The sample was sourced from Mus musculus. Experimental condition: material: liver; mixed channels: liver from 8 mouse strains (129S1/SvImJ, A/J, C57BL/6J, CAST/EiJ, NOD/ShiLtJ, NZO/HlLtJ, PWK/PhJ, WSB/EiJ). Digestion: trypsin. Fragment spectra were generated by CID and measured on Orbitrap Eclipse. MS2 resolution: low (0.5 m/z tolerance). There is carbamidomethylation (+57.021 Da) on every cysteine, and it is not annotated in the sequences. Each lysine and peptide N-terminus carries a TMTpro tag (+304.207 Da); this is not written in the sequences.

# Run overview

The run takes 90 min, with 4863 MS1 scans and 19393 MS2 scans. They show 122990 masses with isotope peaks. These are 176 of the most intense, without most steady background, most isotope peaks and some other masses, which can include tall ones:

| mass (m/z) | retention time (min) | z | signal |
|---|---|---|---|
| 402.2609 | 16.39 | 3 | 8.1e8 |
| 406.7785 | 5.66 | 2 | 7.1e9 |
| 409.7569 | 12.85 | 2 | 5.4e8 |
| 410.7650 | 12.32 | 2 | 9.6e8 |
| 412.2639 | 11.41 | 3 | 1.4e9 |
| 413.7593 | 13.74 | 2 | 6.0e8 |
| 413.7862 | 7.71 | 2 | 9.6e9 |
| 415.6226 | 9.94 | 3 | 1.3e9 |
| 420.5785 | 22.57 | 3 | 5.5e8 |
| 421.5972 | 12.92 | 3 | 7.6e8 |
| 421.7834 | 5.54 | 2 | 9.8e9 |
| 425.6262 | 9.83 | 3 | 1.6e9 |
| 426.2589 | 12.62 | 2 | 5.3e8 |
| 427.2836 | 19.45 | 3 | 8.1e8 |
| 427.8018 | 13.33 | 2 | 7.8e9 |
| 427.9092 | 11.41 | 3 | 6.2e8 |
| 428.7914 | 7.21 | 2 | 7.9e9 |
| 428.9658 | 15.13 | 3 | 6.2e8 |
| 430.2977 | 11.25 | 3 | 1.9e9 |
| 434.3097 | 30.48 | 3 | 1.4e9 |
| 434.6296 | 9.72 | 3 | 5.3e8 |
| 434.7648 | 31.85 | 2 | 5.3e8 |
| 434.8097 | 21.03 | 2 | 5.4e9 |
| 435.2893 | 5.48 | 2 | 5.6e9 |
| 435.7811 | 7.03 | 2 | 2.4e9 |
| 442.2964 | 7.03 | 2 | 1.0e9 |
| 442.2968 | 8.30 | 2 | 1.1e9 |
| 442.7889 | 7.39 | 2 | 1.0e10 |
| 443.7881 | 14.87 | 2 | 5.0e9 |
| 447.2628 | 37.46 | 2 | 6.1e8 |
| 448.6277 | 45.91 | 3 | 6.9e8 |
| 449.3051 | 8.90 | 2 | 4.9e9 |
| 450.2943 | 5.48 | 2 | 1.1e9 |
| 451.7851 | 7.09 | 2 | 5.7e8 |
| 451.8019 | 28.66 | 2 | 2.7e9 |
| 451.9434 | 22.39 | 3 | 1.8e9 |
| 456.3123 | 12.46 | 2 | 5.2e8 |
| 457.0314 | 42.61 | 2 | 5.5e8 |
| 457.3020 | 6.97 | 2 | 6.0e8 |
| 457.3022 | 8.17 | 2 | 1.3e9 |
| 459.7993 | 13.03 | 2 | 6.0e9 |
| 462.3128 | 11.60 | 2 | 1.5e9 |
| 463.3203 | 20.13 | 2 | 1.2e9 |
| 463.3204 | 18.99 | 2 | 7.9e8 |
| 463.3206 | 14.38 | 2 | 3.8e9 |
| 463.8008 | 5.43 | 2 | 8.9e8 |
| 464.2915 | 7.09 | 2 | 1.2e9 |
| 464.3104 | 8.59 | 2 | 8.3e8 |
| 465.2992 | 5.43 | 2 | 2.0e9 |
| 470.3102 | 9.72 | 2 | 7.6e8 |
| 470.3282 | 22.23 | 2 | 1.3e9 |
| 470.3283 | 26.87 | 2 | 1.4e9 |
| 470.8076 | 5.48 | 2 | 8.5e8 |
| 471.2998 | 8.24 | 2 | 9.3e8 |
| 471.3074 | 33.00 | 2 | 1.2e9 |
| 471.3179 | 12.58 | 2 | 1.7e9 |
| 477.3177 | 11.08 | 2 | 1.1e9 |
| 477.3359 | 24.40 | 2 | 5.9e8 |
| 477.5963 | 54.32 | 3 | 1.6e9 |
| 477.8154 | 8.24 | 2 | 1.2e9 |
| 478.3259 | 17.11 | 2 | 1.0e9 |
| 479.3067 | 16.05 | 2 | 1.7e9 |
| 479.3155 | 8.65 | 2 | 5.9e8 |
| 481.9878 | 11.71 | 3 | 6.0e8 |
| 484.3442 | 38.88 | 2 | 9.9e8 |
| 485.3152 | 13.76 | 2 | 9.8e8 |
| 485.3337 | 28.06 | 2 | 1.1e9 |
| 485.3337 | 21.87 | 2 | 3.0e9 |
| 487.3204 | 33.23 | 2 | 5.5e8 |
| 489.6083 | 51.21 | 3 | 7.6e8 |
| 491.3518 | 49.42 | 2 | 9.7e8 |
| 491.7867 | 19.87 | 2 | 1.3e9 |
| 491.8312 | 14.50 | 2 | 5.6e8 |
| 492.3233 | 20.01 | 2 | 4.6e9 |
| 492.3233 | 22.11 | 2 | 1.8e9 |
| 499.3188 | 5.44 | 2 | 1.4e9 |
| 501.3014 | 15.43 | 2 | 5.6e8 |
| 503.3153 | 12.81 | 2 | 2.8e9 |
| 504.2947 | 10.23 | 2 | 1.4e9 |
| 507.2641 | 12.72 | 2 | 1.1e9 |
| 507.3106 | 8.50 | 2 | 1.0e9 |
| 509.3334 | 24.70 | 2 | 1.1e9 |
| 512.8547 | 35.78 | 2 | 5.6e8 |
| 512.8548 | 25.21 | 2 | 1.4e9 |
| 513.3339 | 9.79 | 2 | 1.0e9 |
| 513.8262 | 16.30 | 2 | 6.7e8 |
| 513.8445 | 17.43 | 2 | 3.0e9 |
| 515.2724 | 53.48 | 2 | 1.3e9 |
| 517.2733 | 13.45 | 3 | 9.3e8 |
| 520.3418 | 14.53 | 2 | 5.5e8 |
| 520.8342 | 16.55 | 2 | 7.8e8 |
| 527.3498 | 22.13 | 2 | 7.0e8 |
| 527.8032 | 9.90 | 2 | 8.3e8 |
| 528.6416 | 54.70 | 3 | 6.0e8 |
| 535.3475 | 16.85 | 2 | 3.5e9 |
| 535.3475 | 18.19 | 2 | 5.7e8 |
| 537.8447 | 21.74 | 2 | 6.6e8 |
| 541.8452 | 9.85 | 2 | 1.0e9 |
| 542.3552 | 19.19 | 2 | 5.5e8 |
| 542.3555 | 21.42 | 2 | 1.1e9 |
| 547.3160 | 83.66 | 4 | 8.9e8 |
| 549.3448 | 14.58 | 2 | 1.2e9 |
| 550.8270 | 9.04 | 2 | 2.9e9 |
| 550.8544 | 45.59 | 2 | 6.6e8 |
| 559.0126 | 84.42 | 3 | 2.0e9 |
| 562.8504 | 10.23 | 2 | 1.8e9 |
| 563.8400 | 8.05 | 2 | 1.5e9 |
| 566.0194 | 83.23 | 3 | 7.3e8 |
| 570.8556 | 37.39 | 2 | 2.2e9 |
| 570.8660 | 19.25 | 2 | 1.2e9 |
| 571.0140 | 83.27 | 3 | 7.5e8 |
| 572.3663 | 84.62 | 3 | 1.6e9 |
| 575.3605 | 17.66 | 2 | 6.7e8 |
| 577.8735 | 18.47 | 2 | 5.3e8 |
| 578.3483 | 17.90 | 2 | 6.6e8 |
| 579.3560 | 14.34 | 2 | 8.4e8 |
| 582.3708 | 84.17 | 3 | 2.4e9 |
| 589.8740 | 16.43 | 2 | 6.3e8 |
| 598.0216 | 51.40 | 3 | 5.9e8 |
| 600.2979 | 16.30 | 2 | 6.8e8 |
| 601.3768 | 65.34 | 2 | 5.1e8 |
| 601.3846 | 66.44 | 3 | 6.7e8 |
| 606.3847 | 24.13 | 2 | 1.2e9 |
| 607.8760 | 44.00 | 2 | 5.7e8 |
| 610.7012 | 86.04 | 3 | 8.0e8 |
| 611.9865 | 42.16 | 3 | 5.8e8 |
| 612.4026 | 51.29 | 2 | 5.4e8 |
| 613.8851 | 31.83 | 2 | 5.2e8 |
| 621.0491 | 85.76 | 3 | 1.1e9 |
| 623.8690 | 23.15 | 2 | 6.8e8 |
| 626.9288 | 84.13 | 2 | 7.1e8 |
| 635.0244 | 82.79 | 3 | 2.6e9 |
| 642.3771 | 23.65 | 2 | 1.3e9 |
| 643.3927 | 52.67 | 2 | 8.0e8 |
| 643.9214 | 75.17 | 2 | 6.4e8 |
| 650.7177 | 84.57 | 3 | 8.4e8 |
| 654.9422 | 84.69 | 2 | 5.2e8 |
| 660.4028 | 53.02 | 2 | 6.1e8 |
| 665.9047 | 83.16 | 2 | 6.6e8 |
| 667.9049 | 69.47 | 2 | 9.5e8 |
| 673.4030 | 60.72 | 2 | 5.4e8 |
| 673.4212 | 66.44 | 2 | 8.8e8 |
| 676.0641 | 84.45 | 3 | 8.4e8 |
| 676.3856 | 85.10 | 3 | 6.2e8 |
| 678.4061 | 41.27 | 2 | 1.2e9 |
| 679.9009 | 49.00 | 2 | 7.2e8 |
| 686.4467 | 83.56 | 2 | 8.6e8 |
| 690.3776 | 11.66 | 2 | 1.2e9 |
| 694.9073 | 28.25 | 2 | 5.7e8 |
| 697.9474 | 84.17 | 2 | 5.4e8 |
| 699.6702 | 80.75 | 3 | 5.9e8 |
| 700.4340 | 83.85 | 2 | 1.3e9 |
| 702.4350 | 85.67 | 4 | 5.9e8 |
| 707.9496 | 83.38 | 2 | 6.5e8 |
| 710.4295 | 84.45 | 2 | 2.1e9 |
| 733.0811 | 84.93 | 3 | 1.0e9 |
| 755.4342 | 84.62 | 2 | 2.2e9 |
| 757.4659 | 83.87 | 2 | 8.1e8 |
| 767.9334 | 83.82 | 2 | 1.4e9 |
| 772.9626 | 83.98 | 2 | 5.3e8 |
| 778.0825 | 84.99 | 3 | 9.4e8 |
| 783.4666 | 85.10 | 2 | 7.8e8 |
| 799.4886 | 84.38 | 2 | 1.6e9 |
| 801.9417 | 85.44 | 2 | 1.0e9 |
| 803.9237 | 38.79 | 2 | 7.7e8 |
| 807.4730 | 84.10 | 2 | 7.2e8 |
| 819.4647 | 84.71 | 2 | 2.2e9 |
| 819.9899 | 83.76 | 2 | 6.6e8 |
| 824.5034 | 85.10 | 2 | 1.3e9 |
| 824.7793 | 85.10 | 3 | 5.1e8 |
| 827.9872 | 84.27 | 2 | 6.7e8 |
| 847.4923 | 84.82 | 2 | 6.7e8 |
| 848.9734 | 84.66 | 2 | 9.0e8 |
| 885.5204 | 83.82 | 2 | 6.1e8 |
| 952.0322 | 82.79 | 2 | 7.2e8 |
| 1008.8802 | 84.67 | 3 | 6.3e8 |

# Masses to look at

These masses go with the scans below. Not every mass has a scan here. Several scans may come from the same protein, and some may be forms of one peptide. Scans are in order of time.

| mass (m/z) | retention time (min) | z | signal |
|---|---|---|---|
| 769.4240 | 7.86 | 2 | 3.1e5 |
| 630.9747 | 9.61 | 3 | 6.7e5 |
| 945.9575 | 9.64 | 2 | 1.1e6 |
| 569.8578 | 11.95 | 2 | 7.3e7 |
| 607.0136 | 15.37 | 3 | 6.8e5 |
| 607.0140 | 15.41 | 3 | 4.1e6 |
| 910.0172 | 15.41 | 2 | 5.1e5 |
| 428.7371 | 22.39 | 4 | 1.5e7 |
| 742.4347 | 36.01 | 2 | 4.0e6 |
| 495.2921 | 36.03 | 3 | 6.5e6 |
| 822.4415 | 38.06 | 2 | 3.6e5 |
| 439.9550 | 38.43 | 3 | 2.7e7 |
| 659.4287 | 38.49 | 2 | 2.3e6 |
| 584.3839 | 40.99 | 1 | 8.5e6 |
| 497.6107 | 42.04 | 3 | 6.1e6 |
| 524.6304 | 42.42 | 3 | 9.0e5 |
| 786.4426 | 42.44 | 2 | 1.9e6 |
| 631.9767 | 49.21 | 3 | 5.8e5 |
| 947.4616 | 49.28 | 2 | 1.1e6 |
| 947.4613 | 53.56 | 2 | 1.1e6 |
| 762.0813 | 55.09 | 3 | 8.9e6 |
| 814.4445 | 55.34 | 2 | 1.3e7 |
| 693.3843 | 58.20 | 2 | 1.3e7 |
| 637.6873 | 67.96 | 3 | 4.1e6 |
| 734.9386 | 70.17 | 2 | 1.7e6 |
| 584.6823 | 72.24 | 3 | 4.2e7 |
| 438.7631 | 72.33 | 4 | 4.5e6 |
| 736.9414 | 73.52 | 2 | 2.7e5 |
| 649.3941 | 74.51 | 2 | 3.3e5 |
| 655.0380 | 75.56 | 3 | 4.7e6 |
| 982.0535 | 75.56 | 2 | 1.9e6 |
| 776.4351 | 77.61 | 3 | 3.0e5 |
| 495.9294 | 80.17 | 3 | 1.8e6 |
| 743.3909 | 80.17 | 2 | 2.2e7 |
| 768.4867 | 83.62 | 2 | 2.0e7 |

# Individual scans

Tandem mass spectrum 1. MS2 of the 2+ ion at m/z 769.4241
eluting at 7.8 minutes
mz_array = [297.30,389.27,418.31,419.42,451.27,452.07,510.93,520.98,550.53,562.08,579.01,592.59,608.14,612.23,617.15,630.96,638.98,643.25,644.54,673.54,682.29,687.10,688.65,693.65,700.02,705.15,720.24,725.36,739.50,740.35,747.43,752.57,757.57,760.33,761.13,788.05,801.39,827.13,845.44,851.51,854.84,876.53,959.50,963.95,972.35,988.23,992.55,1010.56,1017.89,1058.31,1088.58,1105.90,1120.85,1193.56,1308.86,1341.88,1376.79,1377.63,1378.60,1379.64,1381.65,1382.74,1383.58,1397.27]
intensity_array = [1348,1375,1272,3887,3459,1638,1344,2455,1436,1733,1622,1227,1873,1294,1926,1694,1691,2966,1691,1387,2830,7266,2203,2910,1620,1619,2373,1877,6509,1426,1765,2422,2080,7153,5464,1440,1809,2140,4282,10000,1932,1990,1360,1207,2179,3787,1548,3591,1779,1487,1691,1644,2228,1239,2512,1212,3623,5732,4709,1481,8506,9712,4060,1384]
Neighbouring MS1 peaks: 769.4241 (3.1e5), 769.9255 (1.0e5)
Matched peaks:
- 451.27: y1 +K
- 693.65: y3 +NQ
- 851.51: y5 +SA
- 988.23: y6 +H
- 419.42: b1 +N
- 550.53: b2 +M
- 687.10: b3 +H
- 845.44: b5 +SA
- 959.50: b6 +N
- 747.43: y4-NH3
- 760.33: parent-H2O++
Possible identities:
* NMHSANQK - 99%
Source protein: Perilipin-2 (Plin2, P43883)

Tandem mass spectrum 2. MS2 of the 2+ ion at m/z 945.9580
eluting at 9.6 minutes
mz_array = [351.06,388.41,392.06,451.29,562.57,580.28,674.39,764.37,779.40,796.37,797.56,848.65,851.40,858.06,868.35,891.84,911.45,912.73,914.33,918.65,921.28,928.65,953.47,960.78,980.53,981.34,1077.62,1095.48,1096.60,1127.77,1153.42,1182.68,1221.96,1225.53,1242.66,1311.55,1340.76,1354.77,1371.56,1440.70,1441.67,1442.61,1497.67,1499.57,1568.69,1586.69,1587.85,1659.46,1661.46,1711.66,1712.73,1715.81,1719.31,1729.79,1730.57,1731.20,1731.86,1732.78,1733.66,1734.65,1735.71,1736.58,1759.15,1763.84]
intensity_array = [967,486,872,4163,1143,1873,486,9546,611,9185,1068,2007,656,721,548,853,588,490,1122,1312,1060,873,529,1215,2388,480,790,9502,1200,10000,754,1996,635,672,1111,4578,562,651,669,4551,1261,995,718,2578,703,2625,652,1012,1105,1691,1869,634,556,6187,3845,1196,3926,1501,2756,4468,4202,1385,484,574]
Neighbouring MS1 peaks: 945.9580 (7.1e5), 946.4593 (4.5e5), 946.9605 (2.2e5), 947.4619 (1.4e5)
Matched peaks:
- 451.29: y1 +K
- 580.28: y2 +E
- 796.37: y4 +SE
- 911.45: y5 +D
- 1127.77: y7 +SE
- 1242.66: y8 +D
- 1371.56: y9 +E
- 1499.57: y10 +Q
- 392.06: b1 +S
- 764.37: b4 +QED
- 851.40: b5 +S
- 980.53: b6 +E
- 1095.48: b7 +D
- 1182.68: b8 +S
- 1311.55: b9 +E
- 1440.70: b10 +E
- 779.40: y4-NH3
- 1225.53: y8-NH3
- 1354.77: y9-NH3
- 1077.62: b7-H2O
- 797.56: y4 isotope
- 981.34: b6 isotope
- 1096.60: b7 isotope
- 1441.67: b10 isotope
Possible identities:
* SQEDSEDSEEK - 99%
Source protein: Nuclear ubiquitous casein and cyclin-dependent kinase substrate 1 (Nucks1, Q80XU3)

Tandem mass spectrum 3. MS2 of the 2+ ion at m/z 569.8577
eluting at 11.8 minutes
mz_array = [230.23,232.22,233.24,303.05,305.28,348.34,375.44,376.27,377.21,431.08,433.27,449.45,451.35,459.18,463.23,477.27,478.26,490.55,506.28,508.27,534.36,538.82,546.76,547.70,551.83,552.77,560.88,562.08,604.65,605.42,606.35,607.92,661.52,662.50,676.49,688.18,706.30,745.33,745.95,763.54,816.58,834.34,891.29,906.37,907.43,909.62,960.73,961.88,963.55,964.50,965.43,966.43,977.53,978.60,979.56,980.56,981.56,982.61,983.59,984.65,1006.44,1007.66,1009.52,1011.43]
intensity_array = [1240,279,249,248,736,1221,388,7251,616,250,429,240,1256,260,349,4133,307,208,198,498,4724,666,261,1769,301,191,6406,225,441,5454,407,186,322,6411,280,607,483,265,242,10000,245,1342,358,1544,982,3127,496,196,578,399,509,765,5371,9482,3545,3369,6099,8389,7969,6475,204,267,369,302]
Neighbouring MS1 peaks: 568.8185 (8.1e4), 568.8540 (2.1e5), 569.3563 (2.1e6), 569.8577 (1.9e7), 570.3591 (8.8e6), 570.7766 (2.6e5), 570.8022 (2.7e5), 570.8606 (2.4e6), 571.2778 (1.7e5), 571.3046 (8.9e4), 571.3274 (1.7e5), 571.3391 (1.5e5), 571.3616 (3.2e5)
Matched peaks: none made
Possible identities: none found

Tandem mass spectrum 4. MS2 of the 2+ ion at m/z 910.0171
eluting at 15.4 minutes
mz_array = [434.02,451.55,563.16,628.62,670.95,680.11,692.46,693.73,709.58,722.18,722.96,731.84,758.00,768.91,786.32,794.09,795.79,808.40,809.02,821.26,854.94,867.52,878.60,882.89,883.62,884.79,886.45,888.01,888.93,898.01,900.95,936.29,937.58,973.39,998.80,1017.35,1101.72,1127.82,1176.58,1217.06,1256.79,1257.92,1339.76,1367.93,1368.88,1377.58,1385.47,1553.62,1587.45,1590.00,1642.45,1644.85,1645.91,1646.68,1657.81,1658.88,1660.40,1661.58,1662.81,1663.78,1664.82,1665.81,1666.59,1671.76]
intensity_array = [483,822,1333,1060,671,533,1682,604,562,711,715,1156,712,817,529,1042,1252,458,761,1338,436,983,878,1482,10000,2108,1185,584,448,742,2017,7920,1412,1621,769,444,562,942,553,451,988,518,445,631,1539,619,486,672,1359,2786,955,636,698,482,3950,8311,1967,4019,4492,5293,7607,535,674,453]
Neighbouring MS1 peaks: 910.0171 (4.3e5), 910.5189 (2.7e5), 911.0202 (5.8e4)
Matched peaks:
- 451.55: y1 +K
- 883.62: y2 +K
- 998.80: y3 +D
- 1127.82: y4 +E
- 1256.79: y5 +E
- 563.16: b2 +EE
- 692.46: b3 +E
- 821.26: b4 +E
- 936.29: b5 +D
- 1368.88: b6 or y6-NH3
- 900.95: parent-H2O++
- 884.79: y2 isotope
- 1257.92: y5 isotope
Possible identities:
* EEEEDKK - 99%
Source protein: Calreticulin (Calr, P14211) (or a close relative)

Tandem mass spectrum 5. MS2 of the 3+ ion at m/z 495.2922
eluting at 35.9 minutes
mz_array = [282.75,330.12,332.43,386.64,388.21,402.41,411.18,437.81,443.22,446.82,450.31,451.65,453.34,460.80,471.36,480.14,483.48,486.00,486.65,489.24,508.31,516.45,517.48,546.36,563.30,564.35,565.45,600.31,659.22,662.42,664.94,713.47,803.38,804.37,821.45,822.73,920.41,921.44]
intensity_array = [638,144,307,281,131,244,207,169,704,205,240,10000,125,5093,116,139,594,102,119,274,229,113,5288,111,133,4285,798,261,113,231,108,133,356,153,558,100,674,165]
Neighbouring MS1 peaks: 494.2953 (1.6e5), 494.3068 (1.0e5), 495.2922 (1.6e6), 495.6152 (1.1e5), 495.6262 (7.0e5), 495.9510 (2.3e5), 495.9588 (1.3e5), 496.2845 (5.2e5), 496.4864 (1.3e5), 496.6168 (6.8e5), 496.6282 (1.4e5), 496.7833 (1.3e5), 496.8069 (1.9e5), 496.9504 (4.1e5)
Matched peaks:
- 564.35: y2 +LK
- 282.75: y2++
- 332.43: y3++ +V
- 821.45: b5
- 411.18: b5++
- 920.41: b6 +V
- 460.80: b6++
- 517.48: b7++ +L
- 803.38: b5-H2O
- 402.41: b5-H2O++
- 508.31: b7-H2O++
- 451.65: b6-H2O++ or y1
- 565.45: y2 isotope
- 804.37: b5-H2O isotope
- 921.44: b6 isotope
Possible identities:
* QEDGSVLK - 90%
Source protein: Protein-glutamine gamma-glutamyltransferase 2 (Tgm2, P21981)

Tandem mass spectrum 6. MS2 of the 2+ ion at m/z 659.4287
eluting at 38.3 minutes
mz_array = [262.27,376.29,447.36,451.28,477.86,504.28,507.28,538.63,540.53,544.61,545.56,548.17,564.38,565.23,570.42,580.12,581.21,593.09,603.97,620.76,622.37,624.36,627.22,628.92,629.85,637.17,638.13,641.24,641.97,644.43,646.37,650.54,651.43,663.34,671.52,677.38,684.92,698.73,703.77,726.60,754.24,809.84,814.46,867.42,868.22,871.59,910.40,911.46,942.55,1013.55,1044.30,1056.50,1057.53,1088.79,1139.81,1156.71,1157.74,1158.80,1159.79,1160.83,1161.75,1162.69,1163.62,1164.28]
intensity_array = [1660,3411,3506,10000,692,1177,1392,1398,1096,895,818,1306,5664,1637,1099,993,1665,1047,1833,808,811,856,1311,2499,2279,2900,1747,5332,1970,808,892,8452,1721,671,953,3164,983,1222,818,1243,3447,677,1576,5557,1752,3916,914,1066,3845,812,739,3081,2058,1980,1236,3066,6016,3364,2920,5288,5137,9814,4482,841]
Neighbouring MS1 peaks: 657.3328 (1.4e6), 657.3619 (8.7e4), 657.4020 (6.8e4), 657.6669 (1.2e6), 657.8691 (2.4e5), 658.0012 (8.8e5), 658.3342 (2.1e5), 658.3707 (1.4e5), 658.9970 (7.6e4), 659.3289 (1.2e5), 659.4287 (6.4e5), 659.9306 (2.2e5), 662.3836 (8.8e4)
Matched peaks:
- 451.28: y1 +K
- 564.38: y2 +L
- 677.38: y3 +L
- 814.46: y4 +H
- 871.59: y5 +G
- 942.55: y6 +A
- 376.29: b1 +A
- 447.36: b2 +A
- 504.28: b3 +G
- 641.24: b4 +H
- 754.24: b5 +L
- 867.42: b6 +L
- 650.54: parent-H2O++
- 565.23: y2 isotope
Possible identities:
* AAGHLLK - 99%
Source protein: Methyltransferase-like 26 (Mettl26, Q9DCS2)

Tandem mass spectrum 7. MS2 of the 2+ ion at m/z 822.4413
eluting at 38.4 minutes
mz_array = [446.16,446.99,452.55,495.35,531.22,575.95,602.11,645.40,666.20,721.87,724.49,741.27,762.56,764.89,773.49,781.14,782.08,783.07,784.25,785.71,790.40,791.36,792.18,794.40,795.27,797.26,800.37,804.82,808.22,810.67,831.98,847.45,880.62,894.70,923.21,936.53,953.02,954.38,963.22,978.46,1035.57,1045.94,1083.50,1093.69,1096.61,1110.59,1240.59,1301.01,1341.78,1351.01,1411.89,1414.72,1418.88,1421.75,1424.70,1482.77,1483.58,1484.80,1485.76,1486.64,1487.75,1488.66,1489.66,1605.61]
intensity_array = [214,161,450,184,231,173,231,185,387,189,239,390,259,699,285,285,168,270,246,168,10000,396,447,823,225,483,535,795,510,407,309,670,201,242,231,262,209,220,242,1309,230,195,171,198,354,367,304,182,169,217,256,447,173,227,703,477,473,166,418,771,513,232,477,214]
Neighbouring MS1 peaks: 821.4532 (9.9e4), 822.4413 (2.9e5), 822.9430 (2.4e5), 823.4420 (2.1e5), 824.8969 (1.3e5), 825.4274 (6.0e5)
Matched peaks:
- 847.45: y5
- 978.46: y6 +M
- 666.20: b3 +M(ox)VD
- 797.26: b4 +M
Possible identities:
* M(ox)VDMPANNK - 90%
Source protein: Methyltransferase-like 26 (Mettl26, Q9DCS2)

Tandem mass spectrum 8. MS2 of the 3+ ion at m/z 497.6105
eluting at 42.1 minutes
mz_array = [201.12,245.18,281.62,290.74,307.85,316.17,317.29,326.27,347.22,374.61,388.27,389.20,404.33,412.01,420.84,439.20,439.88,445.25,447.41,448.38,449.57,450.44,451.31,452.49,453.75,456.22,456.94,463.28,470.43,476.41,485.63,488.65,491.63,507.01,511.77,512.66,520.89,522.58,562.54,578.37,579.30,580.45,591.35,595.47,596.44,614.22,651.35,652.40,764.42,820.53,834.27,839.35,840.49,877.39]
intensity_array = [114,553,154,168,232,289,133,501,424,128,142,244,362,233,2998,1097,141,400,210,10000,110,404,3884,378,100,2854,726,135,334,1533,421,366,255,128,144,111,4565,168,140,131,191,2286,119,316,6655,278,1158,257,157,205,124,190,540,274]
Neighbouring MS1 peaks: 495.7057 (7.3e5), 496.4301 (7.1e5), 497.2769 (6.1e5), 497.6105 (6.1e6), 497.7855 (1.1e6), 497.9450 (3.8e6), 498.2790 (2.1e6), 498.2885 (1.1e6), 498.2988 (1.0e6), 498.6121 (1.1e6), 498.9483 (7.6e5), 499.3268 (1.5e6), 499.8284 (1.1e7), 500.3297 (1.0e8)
Matched peaks:
- 451.31: y1 +K
- 580.45: y2 +E
- 651.35: y3 +A
- 326.27: y3++
- 448.38: y5++ +PM(ox)
- 596.44: b3 +GSF
- 347.22: b4++ +P
- 840.49: b5 +M(ox)
- 420.84: b5++
- 456.22: b6++ +A
- 520.89: b7++ +E
- 439.20: y5-H2O++
- 447.41: b6-H2O++
- 452.49: y1 isotope
- 652.40: y3 isotope
Possible identities:
* GSFPM(ox)AEK - 99%
Source protein: Cytochrome P450 2C29 (Cyp2c29, Q64458)

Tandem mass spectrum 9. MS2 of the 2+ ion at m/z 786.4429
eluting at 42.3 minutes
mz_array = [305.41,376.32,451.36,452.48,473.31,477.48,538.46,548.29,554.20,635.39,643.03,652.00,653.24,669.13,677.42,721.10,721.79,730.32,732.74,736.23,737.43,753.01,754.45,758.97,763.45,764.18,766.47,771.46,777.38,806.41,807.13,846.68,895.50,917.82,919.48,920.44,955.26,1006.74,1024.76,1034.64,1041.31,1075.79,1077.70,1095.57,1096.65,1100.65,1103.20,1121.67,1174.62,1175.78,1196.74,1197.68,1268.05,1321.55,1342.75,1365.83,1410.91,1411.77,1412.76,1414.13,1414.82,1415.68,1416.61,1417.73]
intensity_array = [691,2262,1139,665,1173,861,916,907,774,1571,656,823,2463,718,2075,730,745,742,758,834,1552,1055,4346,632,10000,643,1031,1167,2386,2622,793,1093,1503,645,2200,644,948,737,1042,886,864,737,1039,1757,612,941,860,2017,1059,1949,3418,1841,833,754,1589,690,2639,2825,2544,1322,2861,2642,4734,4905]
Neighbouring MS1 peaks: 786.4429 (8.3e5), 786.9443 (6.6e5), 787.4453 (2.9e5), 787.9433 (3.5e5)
Matched peaks:
- 451.36: y1 +K
- 538.46: y2 +S
- 653.24: y3 +S(fo)
- 766.47: y4 +I
- 895.50: y5 +E
- 1095.57: y7 +AE
- 1196.74: y8 +T
- 376.32: b1 +A
- 548.29: b3 +TA
- 677.42: b4 +E
- 806.41: b5 +E
- 919.48: b6 +I
- 1034.64: b7 +S(fo)
- 1121.67: b8 +S
- 635.39: y3-H2O
- 777.38: parent-H2O++
- 920.44: b6 isotope
- 1096.65: y7 isotope
- 1197.68: y8 isotope
Possible identities:
* ATAEEIS(fo)SK - 85%
Source protein: 2,4-dienoyl-CoA reductase [(3E)-enoyl-CoA-producing], mitochondrial (Decr1, Q9CQ62)

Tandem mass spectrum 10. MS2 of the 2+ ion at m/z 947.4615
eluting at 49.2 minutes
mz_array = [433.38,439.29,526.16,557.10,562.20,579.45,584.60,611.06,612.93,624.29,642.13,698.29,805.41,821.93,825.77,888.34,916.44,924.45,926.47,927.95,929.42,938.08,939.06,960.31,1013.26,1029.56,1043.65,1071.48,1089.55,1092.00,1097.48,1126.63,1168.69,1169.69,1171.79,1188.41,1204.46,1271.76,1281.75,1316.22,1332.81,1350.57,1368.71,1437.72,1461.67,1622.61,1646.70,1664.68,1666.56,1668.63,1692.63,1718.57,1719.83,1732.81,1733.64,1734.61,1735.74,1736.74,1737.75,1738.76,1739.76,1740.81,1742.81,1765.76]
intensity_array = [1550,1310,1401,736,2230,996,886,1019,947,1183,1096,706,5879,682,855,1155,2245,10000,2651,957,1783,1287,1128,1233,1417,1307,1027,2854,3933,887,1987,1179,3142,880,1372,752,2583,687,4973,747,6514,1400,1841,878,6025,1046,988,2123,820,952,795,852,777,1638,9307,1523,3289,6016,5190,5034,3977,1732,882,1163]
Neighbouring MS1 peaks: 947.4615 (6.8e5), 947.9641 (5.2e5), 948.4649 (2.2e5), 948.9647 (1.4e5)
Matched peaks:
- 439.29: y3 +YTR
- 526.16: y4 +S
- 960.31: y8
- 1089.55: y9 +T(fo)
- 1204.46: y10 +D
- 1332.81: y11 +Q
- 1461.67: y12 +E
- 433.38: b1 +Q
- 562.20: b2 +E
- 805.41: b4 +QD
- 1097.48: b6 +T(fo)Y
- 1168.69: b7 +A
- 1281.75: b8 +L
- 1368.71: b9 +S
- 1719.83: b12 +SYT
- 1071.48: y9-H2O
- 916.44: b5-H2O
- 1350.57: b9-H2O
- 1437.72: b10-H2O
- 1169.69: b7 isotope
Possible identities:
* QEQDT(fo)YALSSYTR - 90%
Source protein: Acetyl-CoA acetyltransferase, mitochondrial (Acat1, Q8QZT1)

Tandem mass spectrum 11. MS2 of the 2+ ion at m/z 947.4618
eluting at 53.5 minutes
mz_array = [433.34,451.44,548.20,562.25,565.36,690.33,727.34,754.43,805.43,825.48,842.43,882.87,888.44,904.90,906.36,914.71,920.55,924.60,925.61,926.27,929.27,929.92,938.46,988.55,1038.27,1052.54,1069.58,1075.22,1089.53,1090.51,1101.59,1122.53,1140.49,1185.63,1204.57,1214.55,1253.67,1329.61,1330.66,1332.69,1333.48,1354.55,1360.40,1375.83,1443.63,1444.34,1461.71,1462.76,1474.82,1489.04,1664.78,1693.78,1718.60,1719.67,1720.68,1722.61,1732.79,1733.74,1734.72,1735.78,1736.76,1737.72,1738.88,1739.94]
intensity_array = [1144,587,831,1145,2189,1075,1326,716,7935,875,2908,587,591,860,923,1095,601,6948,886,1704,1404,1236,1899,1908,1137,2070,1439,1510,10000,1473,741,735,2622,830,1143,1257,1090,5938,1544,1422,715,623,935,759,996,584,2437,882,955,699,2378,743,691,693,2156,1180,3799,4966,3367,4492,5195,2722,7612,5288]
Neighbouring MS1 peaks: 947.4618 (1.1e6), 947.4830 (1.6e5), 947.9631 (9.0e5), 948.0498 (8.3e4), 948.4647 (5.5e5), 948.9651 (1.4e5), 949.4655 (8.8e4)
Matched peaks:
- 754.43: y6
- 825.48: y7 +A
- 988.55: y8 +Y
- 1089.53: y9 +T
- 1204.57: y10 +D
- 1332.69: y11 +Q
- 1461.71: y12 +E
- 433.34: b1 +Q
- 562.25: b2 +E
- 690.33: b3 +Q
- 805.43: b4 +D
- 906.36: b5 +T
- 1069.58: b6 +Y
- 1140.49: b7 +A
- 1253.67: b8 +L
- 1443.63: y12-H2O
- 888.44: b5-H2O
- 1052.54: b6-NH3
- 1122.53: b7-H2O
- 938.46: parent-H2O++
- 1090.51: y9 isotope
- 1462.76: y12 isotope
Possible identities:
* QEQDTYALS(fo)SYTR - 30%
* QEQDTYALSS(fo)YTR - 30%
* QEQDTYALSSYT(fo)R - 25%
These differ only in where the modification sits.
Source protein: Acetyl-CoA acetyltransferase, mitochondrial (Acat1, Q8QZT1)

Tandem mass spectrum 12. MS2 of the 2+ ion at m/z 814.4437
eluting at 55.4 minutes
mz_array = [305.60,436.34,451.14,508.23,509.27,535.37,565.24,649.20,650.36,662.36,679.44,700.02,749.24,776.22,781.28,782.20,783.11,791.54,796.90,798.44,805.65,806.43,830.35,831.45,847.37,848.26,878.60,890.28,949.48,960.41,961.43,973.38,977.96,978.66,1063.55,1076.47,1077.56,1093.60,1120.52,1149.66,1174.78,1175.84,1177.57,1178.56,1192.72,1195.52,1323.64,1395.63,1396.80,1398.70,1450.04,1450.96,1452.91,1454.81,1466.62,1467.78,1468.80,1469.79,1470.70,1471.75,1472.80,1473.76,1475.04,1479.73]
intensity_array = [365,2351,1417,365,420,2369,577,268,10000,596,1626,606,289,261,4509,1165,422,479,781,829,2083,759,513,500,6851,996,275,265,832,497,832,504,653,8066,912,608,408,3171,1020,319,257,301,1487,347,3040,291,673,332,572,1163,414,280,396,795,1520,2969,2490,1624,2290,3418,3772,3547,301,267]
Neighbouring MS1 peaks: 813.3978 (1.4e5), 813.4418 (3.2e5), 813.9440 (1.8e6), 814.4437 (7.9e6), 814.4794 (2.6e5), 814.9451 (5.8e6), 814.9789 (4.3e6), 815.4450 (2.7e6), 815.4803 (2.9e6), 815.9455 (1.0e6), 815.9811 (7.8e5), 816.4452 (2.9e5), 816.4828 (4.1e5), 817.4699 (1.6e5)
Relative to scan 7, the neutral mass is about 16.00 Da lighter. The peaks in common include scan 7's y5 and y6. Moved by the same mass: that scan's b3 to 650.36, b4 to 781.28.
Matched peaks:
- 565.24: y2 +NK
- 679.44: y3 +N
- 847.37: y5 +PA
- 978.66: y6 +M
- 1093.60: y7 +D
- 1192.72: y8 +V
- 436.34: b1 +M
- 535.37: b2 +V
- 650.36: b3 +D
- 781.28: b4 +M
- 878.60: b5 +P
- 949.48: b6 +A
- 1063.55: b7 +N
- 1177.57: b8 +N
- 662.36: y3-NH3
- 1076.47: y7-NH3
- 1174.78: y8-H2O
- 1149.66: a8
- 805.65: parent-H2O++
- 782.20: b4 isotope
- 848.26: y5 isotope
- 1077.56: y7-NH3 isotope
- 1178.56: b8 isotope
Possible identities:
* MVDMPANNK - 99%
Source protein: Methyltransferase-like 26 (Mettl26, Q9DCS2)

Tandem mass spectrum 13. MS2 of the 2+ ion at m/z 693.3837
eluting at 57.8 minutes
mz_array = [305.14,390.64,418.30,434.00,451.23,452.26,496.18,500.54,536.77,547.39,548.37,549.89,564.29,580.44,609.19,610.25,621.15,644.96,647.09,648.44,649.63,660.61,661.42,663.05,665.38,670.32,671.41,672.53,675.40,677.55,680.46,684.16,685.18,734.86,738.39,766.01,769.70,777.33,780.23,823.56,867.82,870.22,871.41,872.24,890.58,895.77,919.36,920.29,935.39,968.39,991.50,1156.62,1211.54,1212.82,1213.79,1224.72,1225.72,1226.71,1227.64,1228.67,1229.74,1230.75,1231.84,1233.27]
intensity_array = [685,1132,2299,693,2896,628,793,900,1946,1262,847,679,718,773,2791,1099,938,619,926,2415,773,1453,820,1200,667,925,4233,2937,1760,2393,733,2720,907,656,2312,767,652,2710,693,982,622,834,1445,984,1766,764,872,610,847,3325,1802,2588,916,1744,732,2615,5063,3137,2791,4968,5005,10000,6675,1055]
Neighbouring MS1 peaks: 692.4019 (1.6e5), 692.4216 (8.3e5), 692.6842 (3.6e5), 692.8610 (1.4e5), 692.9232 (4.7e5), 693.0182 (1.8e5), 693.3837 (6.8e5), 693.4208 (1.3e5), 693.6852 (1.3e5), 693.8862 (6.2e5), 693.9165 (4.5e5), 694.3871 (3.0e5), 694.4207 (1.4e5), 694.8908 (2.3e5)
Matched peaks:
- 496.18: y4
- 609.19: y5 +I
- 305.14: y5++
- 738.39: y6 +E
- 968.39: y8 +TE
- 418.30: b1 +L
- 648.44: b3 +TE
- 777.33: b4 +E
- 890.58: b5 +I
- 991.50: b6 +T
- 1211.54: b8 +YG
- 684.16: parent-H2O++
- 610.25: y5 isotope
- 649.63: b3 isotope
Possible identities:
* LTEEITYGR - 99%
Source protein: UDP-glucuronosyltransferase 3A2 (Ugt3a2, Q8JZZ0)

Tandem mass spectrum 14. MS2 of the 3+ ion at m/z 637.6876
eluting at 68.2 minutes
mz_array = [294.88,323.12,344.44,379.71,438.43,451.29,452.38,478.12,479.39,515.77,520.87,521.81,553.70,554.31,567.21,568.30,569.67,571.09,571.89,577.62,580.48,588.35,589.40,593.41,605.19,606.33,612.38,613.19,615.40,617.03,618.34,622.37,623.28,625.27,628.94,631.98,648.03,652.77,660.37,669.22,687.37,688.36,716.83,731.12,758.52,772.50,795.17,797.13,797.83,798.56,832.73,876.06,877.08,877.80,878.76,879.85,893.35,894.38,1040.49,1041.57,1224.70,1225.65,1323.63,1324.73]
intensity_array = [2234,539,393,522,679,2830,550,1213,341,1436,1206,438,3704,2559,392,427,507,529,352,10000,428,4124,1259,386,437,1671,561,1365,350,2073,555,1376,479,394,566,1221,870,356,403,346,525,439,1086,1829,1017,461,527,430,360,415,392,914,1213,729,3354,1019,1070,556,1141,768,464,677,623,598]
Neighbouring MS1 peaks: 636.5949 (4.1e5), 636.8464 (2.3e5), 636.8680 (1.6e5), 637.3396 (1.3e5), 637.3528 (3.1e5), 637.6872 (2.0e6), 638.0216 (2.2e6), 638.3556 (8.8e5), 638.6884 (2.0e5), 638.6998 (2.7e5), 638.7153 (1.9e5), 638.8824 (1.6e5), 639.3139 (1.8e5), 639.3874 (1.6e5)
Matched peaks:
- 451.29: y1 +K
- 588.35: y2 +H
- 294.88: y2++
- 687.37: y3 +V
- 758.52: y4 +A
- 379.71: y4++
- 606.33: b3 +AS(fo)D
- 893.35: b6 +ETG
- 1040.49: b7 +F
- 520.87: b7++
- 577.62: b8++ +I
- 1224.70: b9 +A
- 613.19: b9++
- 1323.63: b10 +V
- 731.12: b11++ +H
- 568.30: b8-H2O++
- 631.98: parent-H2O+++
- 452.38: y1 isotope
- 589.40: y2 isotope
- 894.38: b6 isotope
- 1041.57: b7 isotope
- 1324.73: b10 isotope
Possible identities:
* AS(fo)DETGFIAVHK - 80%
Source protein: Bifunctional epoxide hydrolase 2 (Ephx2, P34914), if the peptide is right

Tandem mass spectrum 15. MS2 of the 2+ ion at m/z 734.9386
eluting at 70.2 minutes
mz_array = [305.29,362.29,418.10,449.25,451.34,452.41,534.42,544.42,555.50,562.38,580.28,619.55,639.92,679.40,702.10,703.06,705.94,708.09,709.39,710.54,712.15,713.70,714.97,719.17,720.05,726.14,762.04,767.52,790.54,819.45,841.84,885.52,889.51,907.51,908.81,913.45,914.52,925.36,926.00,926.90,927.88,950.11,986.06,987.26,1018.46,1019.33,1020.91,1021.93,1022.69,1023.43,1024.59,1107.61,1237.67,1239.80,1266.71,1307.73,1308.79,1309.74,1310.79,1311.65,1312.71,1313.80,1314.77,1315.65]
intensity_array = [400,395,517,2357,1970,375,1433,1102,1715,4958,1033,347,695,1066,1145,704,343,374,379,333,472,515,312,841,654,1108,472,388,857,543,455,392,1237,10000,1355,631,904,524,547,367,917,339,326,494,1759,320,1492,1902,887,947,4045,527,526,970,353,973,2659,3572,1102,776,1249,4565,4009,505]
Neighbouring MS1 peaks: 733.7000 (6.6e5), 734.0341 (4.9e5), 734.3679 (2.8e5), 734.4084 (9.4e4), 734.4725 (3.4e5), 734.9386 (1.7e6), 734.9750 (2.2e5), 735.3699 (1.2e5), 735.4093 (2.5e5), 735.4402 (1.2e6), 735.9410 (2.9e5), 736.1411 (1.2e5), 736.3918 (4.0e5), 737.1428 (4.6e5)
Matched peaks:
- 451.34: y1 +K
- 580.28: y2 +E
- 679.40: y3 +V
- 907.51: y5 +PM
- 1107.61: y7 +SI
- 362.29: b1 +G
- 449.25: b2 +S
- 562.38: b3 +I
- 790.54: b5 +PM
- 889.51: b6 +V
- 1018.46: b7 +E
- 544.42: b3-H2O
- 534.42: a3
- 726.14: parent-H2O++
- 452.41: y1 isotope
- 1019.33: b7 isotope
Possible identities:
* GSIPMVEK - 99%
Source protein: Cytochrome P450 2C39 (Cyp2c39, P56656)

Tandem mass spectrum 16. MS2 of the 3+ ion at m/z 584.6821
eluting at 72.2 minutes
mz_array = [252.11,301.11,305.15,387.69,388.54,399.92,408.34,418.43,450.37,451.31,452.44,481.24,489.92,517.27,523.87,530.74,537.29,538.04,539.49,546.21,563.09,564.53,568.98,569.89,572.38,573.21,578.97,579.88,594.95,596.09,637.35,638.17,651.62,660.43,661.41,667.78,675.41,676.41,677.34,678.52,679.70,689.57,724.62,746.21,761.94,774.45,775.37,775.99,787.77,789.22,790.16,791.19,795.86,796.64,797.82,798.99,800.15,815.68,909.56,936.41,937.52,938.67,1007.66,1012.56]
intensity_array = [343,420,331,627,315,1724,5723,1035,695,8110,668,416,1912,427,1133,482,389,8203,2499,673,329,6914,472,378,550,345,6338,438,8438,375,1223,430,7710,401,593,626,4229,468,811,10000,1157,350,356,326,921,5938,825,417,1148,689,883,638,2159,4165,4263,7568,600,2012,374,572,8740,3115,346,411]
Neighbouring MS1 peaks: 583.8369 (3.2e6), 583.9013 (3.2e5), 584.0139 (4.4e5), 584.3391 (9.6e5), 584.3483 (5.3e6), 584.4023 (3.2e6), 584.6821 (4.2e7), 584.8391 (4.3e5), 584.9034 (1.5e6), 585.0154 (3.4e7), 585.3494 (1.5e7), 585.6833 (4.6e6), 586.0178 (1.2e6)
Matched peaks:
- 451.31: y1 +K
- 564.53: y2 +L
- 678.52: y3 +N
- 815.68: y4 +H
- 408.34: y4++
- 489.92: y5++ +Y
- 539.49: y6++ +V
- 418.43: b1 +I
- 675.41: b4 +GAE
- 774.45: b5 +V
- 937.52: b6 +Y
- 538.04: b7++ +H
- 594.95: b8++ +N
- 651.62: b9++ +L
- 660.43: y3-H2O
- 661.41: y3-NH3
- 578.97: parent-H2O+++
- 452.44: y1 isotope
- 676.41: b4 isotope
- 679.70: y3 isotope
- 775.37: b5 isotope
- 938.67: b6 isotope
Possible identities:
* IGAEVYHNLK - 99%
Source protein: Alpha-enolase (Eno1, P17182)

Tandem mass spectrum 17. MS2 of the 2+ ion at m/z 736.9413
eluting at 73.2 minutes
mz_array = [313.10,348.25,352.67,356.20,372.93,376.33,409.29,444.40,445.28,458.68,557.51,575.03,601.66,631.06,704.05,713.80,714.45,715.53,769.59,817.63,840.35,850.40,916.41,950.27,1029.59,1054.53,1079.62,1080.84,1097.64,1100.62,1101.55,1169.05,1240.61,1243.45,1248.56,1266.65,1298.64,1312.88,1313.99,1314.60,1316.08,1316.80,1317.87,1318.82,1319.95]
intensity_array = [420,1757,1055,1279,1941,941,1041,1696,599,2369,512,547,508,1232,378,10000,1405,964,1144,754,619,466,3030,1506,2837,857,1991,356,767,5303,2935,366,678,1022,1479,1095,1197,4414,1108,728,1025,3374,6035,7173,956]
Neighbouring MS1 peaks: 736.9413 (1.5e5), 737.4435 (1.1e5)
Matched peaks:
- 372.93: y3 +PTR
- 444.40: y4 +A
- 557.51: y5 +L
- 769.59: y7 +LV
- 840.35: y8 +A
- 1097.64: y10 +T(fo)Q
- 376.33: b1 +A
- 817.63: b5
- 916.41: b6 +V
- 1029.59: b7 +L
- 1100.62: b8 +A
- 1298.64: b10 +PT
- 356.20: y3-NH3
- 1079.62: y10-H2O
- 348.25: a1
- 445.28: y4 isotope
- 1101.55: b8 isotope
Possible identities:
* AT(fo)QALVLAPTR - 85%
Source protein: Eukaryotic initiation factor 4A-I (Eif4a1, P60843)

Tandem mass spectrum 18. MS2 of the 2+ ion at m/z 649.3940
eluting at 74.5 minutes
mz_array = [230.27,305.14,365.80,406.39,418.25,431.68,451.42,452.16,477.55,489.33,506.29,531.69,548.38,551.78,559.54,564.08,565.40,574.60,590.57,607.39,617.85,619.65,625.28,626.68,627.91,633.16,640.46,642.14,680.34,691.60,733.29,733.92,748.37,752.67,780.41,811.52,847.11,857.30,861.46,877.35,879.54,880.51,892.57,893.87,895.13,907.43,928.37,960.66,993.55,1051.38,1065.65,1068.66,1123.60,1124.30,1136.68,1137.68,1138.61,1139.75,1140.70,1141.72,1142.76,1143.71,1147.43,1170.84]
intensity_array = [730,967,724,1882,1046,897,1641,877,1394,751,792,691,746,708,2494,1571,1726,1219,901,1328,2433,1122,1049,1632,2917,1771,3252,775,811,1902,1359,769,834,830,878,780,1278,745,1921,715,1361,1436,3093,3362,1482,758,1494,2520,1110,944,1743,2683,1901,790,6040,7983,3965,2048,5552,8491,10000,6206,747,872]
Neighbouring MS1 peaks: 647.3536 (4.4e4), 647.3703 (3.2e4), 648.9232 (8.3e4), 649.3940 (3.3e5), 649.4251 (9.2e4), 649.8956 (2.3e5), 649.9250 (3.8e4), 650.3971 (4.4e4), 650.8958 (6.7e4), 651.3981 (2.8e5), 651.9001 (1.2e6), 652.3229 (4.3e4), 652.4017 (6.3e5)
Matched peaks:
- 607.39: y5
- 892.57: y8 +AIT
- 406.39: b1 +T
- 477.55: b2 +A
- 590.57: b3 +I
- 691.60: b4 +T
- 748.37: b5 +G
- 861.46: b6 +L
- 960.66: b7 +V
- 1123.60: b8 +Y
- 640.46: parent-H2O++
Possible identities:
* TAITGLVYR - 90%
Source protein: ATP-binding cassette sub-family C member 6 (Abcc6, Q9R1S7)

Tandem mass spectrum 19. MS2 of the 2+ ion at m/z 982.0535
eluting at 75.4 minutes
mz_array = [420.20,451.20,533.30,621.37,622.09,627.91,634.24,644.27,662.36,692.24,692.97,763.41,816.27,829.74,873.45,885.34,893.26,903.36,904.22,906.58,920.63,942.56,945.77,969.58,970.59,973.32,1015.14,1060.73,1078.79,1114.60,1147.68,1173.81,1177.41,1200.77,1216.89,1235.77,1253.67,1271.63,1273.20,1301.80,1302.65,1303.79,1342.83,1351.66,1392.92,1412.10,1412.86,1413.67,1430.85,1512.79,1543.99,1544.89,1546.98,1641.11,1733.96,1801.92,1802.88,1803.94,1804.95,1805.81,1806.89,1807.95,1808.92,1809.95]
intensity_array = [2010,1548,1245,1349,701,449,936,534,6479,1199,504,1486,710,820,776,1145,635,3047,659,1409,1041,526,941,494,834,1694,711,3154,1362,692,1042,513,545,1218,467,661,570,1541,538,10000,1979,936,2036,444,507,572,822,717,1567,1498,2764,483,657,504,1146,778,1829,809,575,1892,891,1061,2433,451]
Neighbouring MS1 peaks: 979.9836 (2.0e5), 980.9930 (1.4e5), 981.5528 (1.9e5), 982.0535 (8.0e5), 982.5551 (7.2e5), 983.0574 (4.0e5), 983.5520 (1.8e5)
Matched peaks:
- 451.20: y1 +K
- 621.37: y3 +GL
- 692.24: y4 +A
- 763.41: y5 +A
- 1060.73: y8 +PAE
- 1147.68: y9 +S
- 1301.80: y11 +PG
- 1430.85: y12 +E
- 1543.99: y13 +I
- 420.20: b1 +D
- 533.30: b2 +I
- 662.36: b3 +E
- 816.27: b5 +PG
- 903.36: b6 +S
- 1200.77: b9 +PAE
- 1271.63: b10 +A
- 1342.83: b11 +A
- 1512.79: b13 +GL
- 1412.86: y12-H2O
- 644.27: b3-H2O
- 885.34: b6-H2O
- 1253.67: b10-H2O
- 634.24: a3
- 973.32: parent-H2O++
- 904.22: b6 isotope
- 1302.65: y11 isotope
- 1544.89: y13 isotope
Possible identities:
* DIEPGSPAEAAGLK - 99%
Source protein: Na(+)/H(+) exchange regulatory cofactor NHE-RF3 (Pdzk1, Q9JIL4)

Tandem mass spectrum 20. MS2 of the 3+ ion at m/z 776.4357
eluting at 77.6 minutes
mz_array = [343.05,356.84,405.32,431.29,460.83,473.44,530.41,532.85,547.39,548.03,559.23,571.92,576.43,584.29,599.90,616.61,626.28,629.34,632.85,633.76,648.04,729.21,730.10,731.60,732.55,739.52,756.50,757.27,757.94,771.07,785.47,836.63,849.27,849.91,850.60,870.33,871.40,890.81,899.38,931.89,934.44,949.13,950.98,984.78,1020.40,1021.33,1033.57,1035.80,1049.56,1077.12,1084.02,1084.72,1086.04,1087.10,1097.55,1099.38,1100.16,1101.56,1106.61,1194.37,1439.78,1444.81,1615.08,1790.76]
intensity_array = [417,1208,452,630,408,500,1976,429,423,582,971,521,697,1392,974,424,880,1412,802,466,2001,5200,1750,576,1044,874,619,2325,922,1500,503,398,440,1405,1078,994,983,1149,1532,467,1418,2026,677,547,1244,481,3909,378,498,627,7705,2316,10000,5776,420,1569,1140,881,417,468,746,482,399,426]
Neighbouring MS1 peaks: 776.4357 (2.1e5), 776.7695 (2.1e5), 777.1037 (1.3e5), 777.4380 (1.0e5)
Matched peaks:
- 431.29: y5
- 530.41: y6 +V
- 629.34: y7 +V
- 757.27: y8 +Q
- 870.33: y9 +L
- 1033.57: y10 +Y
- 1444.81: y14
- 934.44: y20++
- 548.03: b9++
- 648.04: b11++ +TV
- 729.21: b12++ +Y
- 849.91: b14++ +LQ
- 899.38: b15++ +V
- 949.13: b16++ +V
- 984.78: b17++ +A
- 1020.40: b18++ +A
- 1077.12: b20++ +GG
- 343.05: y4-NH3
- 739.52: y8-H2O
- 1439.78: b12-H2O
- 890.81: b15-H2O++ or b15-NH3++
Possible identities:
* RGPGPGGPNTVYLQVVAAGGR - 99%
Source protein: Zinc phosphodiesterase ELAC protein 2 (Elac2, Q80Y81)

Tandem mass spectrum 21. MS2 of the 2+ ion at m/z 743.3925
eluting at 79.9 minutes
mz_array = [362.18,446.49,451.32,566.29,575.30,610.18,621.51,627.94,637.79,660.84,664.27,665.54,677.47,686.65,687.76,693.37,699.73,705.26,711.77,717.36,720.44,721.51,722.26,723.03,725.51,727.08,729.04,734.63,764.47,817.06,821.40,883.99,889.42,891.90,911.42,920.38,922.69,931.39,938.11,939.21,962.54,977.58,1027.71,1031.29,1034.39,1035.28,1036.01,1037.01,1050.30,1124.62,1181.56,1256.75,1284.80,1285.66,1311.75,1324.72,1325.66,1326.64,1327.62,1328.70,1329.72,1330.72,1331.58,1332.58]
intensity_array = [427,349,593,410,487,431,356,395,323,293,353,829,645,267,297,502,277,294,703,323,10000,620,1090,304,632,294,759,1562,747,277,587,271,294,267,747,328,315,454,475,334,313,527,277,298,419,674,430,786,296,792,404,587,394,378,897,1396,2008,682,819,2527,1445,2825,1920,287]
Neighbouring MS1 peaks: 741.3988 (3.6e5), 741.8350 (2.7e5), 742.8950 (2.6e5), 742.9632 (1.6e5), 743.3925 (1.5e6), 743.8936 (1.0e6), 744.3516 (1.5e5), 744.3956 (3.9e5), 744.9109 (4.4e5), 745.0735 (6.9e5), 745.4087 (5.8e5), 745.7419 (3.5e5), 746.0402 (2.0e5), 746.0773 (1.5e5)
Matched peaks:
- 575.30: y5
- 722.26: y6 +F
- 821.40: y7 +V
- 920.38: y8 +V
- 977.58: y9 +G
- 1124.62: y10 +F
- 362.18: b1 +G
- 566.29: b3 +FG
- 665.54: b4 +V
- 764.47: b5 +V
- 911.42: b6 +F
- 1311.75: b10
- 705.26: y6-NH3
- 734.63: parent-H2O++
Possible identities:
* GFGVVFS(fo)NGNR - 85%
Source protein: Cytochrome P450 2C29 (Cyp2c29, Q64458)

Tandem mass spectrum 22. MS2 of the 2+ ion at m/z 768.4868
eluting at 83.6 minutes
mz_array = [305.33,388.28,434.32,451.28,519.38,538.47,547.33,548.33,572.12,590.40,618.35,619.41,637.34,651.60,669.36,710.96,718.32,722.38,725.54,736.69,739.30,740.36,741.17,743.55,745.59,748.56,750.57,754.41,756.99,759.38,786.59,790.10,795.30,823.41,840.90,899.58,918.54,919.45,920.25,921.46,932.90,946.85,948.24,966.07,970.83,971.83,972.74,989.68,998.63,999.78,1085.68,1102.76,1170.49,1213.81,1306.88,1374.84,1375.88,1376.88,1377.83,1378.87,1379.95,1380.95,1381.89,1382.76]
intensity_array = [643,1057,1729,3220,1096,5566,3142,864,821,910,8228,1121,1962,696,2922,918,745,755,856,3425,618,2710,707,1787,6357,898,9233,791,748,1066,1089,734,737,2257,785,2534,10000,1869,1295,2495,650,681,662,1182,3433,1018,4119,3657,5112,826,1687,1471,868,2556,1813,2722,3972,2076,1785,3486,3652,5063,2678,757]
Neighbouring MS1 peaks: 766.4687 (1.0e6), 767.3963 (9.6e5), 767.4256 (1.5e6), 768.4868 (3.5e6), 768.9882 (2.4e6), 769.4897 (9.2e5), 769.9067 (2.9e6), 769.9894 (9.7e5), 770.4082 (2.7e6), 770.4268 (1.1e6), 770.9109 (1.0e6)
Matched peaks:
- 451.28: y1 +K
- 538.47: y2 +S
- 637.34: y3 +V
- 750.57: y4 +L
- 918.54: y6 +PA
- 989.68: y7 +A
- 1102.76: y8 +I
- 547.33: b2 +T(fo)I
- 618.35: b3 +A
- 786.59: b5 +PA
- 899.58: b6 +L
- 998.63: b7 +V
- 1085.68: b8 +S
- 519.38: a2
- 590.40: a3
- 434.32: b1 or y1-NH3
- 759.38: parent-H2O++
- 548.33: b2 isotope
- 919.45: y6 isotope
- 999.78: b7 isotope
Possible identities:
* T(fo)IAPALVSK - 90%
Source protein: Alpha-enolase (Eno1, P17182)

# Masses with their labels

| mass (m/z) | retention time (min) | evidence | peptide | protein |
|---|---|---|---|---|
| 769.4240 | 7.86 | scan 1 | NMHSANQK | Plin2 |
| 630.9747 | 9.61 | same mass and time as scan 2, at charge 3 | SQEDSEDSEEK | Nucks1 |
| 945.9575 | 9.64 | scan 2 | SQEDSEDSEEK | Nucks1 |
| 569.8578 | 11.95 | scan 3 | not assigned | - |
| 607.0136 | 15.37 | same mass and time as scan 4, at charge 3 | EEEEDKK | Calr (or a close relative) |
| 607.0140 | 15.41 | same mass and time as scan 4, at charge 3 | EEEEDKK | Calr (or a close relative) |
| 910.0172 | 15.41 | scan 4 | EEEEDKK | Calr (or a close relative) |
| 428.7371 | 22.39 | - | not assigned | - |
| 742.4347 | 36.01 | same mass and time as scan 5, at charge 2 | QEDGSVLK | Tgm2 |
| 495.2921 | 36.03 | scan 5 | QEDGSVLK | Tgm2 |
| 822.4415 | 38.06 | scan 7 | M(ox)VDMPANNK | Mettl26 |
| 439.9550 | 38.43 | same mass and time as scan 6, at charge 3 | AAGHLLK | Mettl26 |
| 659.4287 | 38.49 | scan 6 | AAGHLLK | Mettl26 |
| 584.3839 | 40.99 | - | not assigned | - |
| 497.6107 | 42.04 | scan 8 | GSFPM(ox)AEK | Cyp2c29 |
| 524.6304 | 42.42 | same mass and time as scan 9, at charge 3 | ATAEEIS(fo)SK | Decr1 |
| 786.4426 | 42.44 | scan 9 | ATAEEIS(fo)SK | Decr1 |
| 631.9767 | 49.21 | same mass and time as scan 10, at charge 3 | QEQDT(fo)YALSSYTR | Acat1 |
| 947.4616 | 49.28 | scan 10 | QEQDT(fo)YALSSYTR | Acat1 |
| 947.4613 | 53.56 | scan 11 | QEQDTYALS(fo)SYTR (site uncertain) | Acat1 |
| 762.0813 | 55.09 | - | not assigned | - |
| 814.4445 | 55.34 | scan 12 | MVDMPANNK | Mettl26 |
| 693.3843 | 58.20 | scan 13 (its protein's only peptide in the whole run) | LTEEITYGR | Ugt3a2 (rests on one peptide) |
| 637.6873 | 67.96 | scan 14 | AS(fo)DETGFIAVHK (uncertain) | Ephx2, if the peptide is right |
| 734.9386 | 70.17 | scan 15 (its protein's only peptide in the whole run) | GSIPMVEK | Cyp2c39 (rests on one peptide) |
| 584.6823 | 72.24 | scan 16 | IGAEVYHNLK | Eno1 |
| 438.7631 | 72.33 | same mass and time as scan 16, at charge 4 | IGAEVYHNLK | Eno1 |
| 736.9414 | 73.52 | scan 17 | AT(fo)QALVLAPTR | Eif4a1 |
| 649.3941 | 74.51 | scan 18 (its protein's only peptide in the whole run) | TAITGLVYR | Abcc6 (rests on one peptide) |
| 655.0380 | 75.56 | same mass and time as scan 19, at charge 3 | DIEPGSPAEAAGLK | Pdzk1 |
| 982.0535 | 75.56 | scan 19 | DIEPGSPAEAAGLK | Pdzk1 |
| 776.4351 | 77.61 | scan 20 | RGPGPGGPNTVYLQVVAAGGR | Elac2 |
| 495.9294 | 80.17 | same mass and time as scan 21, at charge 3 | GFGVVFS(fo)NGNR | Cyp2c29 |
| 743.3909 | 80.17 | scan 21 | GFGVVFS(fo)NGNR | Cyp2c29 |
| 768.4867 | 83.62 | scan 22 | T(fo)IAPALVSK | Eno1 |

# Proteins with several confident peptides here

- Scans 6, 7 and 12: 2 peptides of Methyltransferase-like 26 (Mettl26, Q9DCS2). These scans cover residues 125-131 and 189-197 of its 204 residues.
- Scans 8 and 21: 2 peptides of Cytochrome P450 2C29 (Cyp2c29, Q64458). These scans cover residues 98-105 and 109-119 of its 490 residues.
- Scans 16 and 22: 2 peptides of Alpha-enolase (Eno1, P17182). These scans cover residues 72-80 and 184-193 of its 434 residues.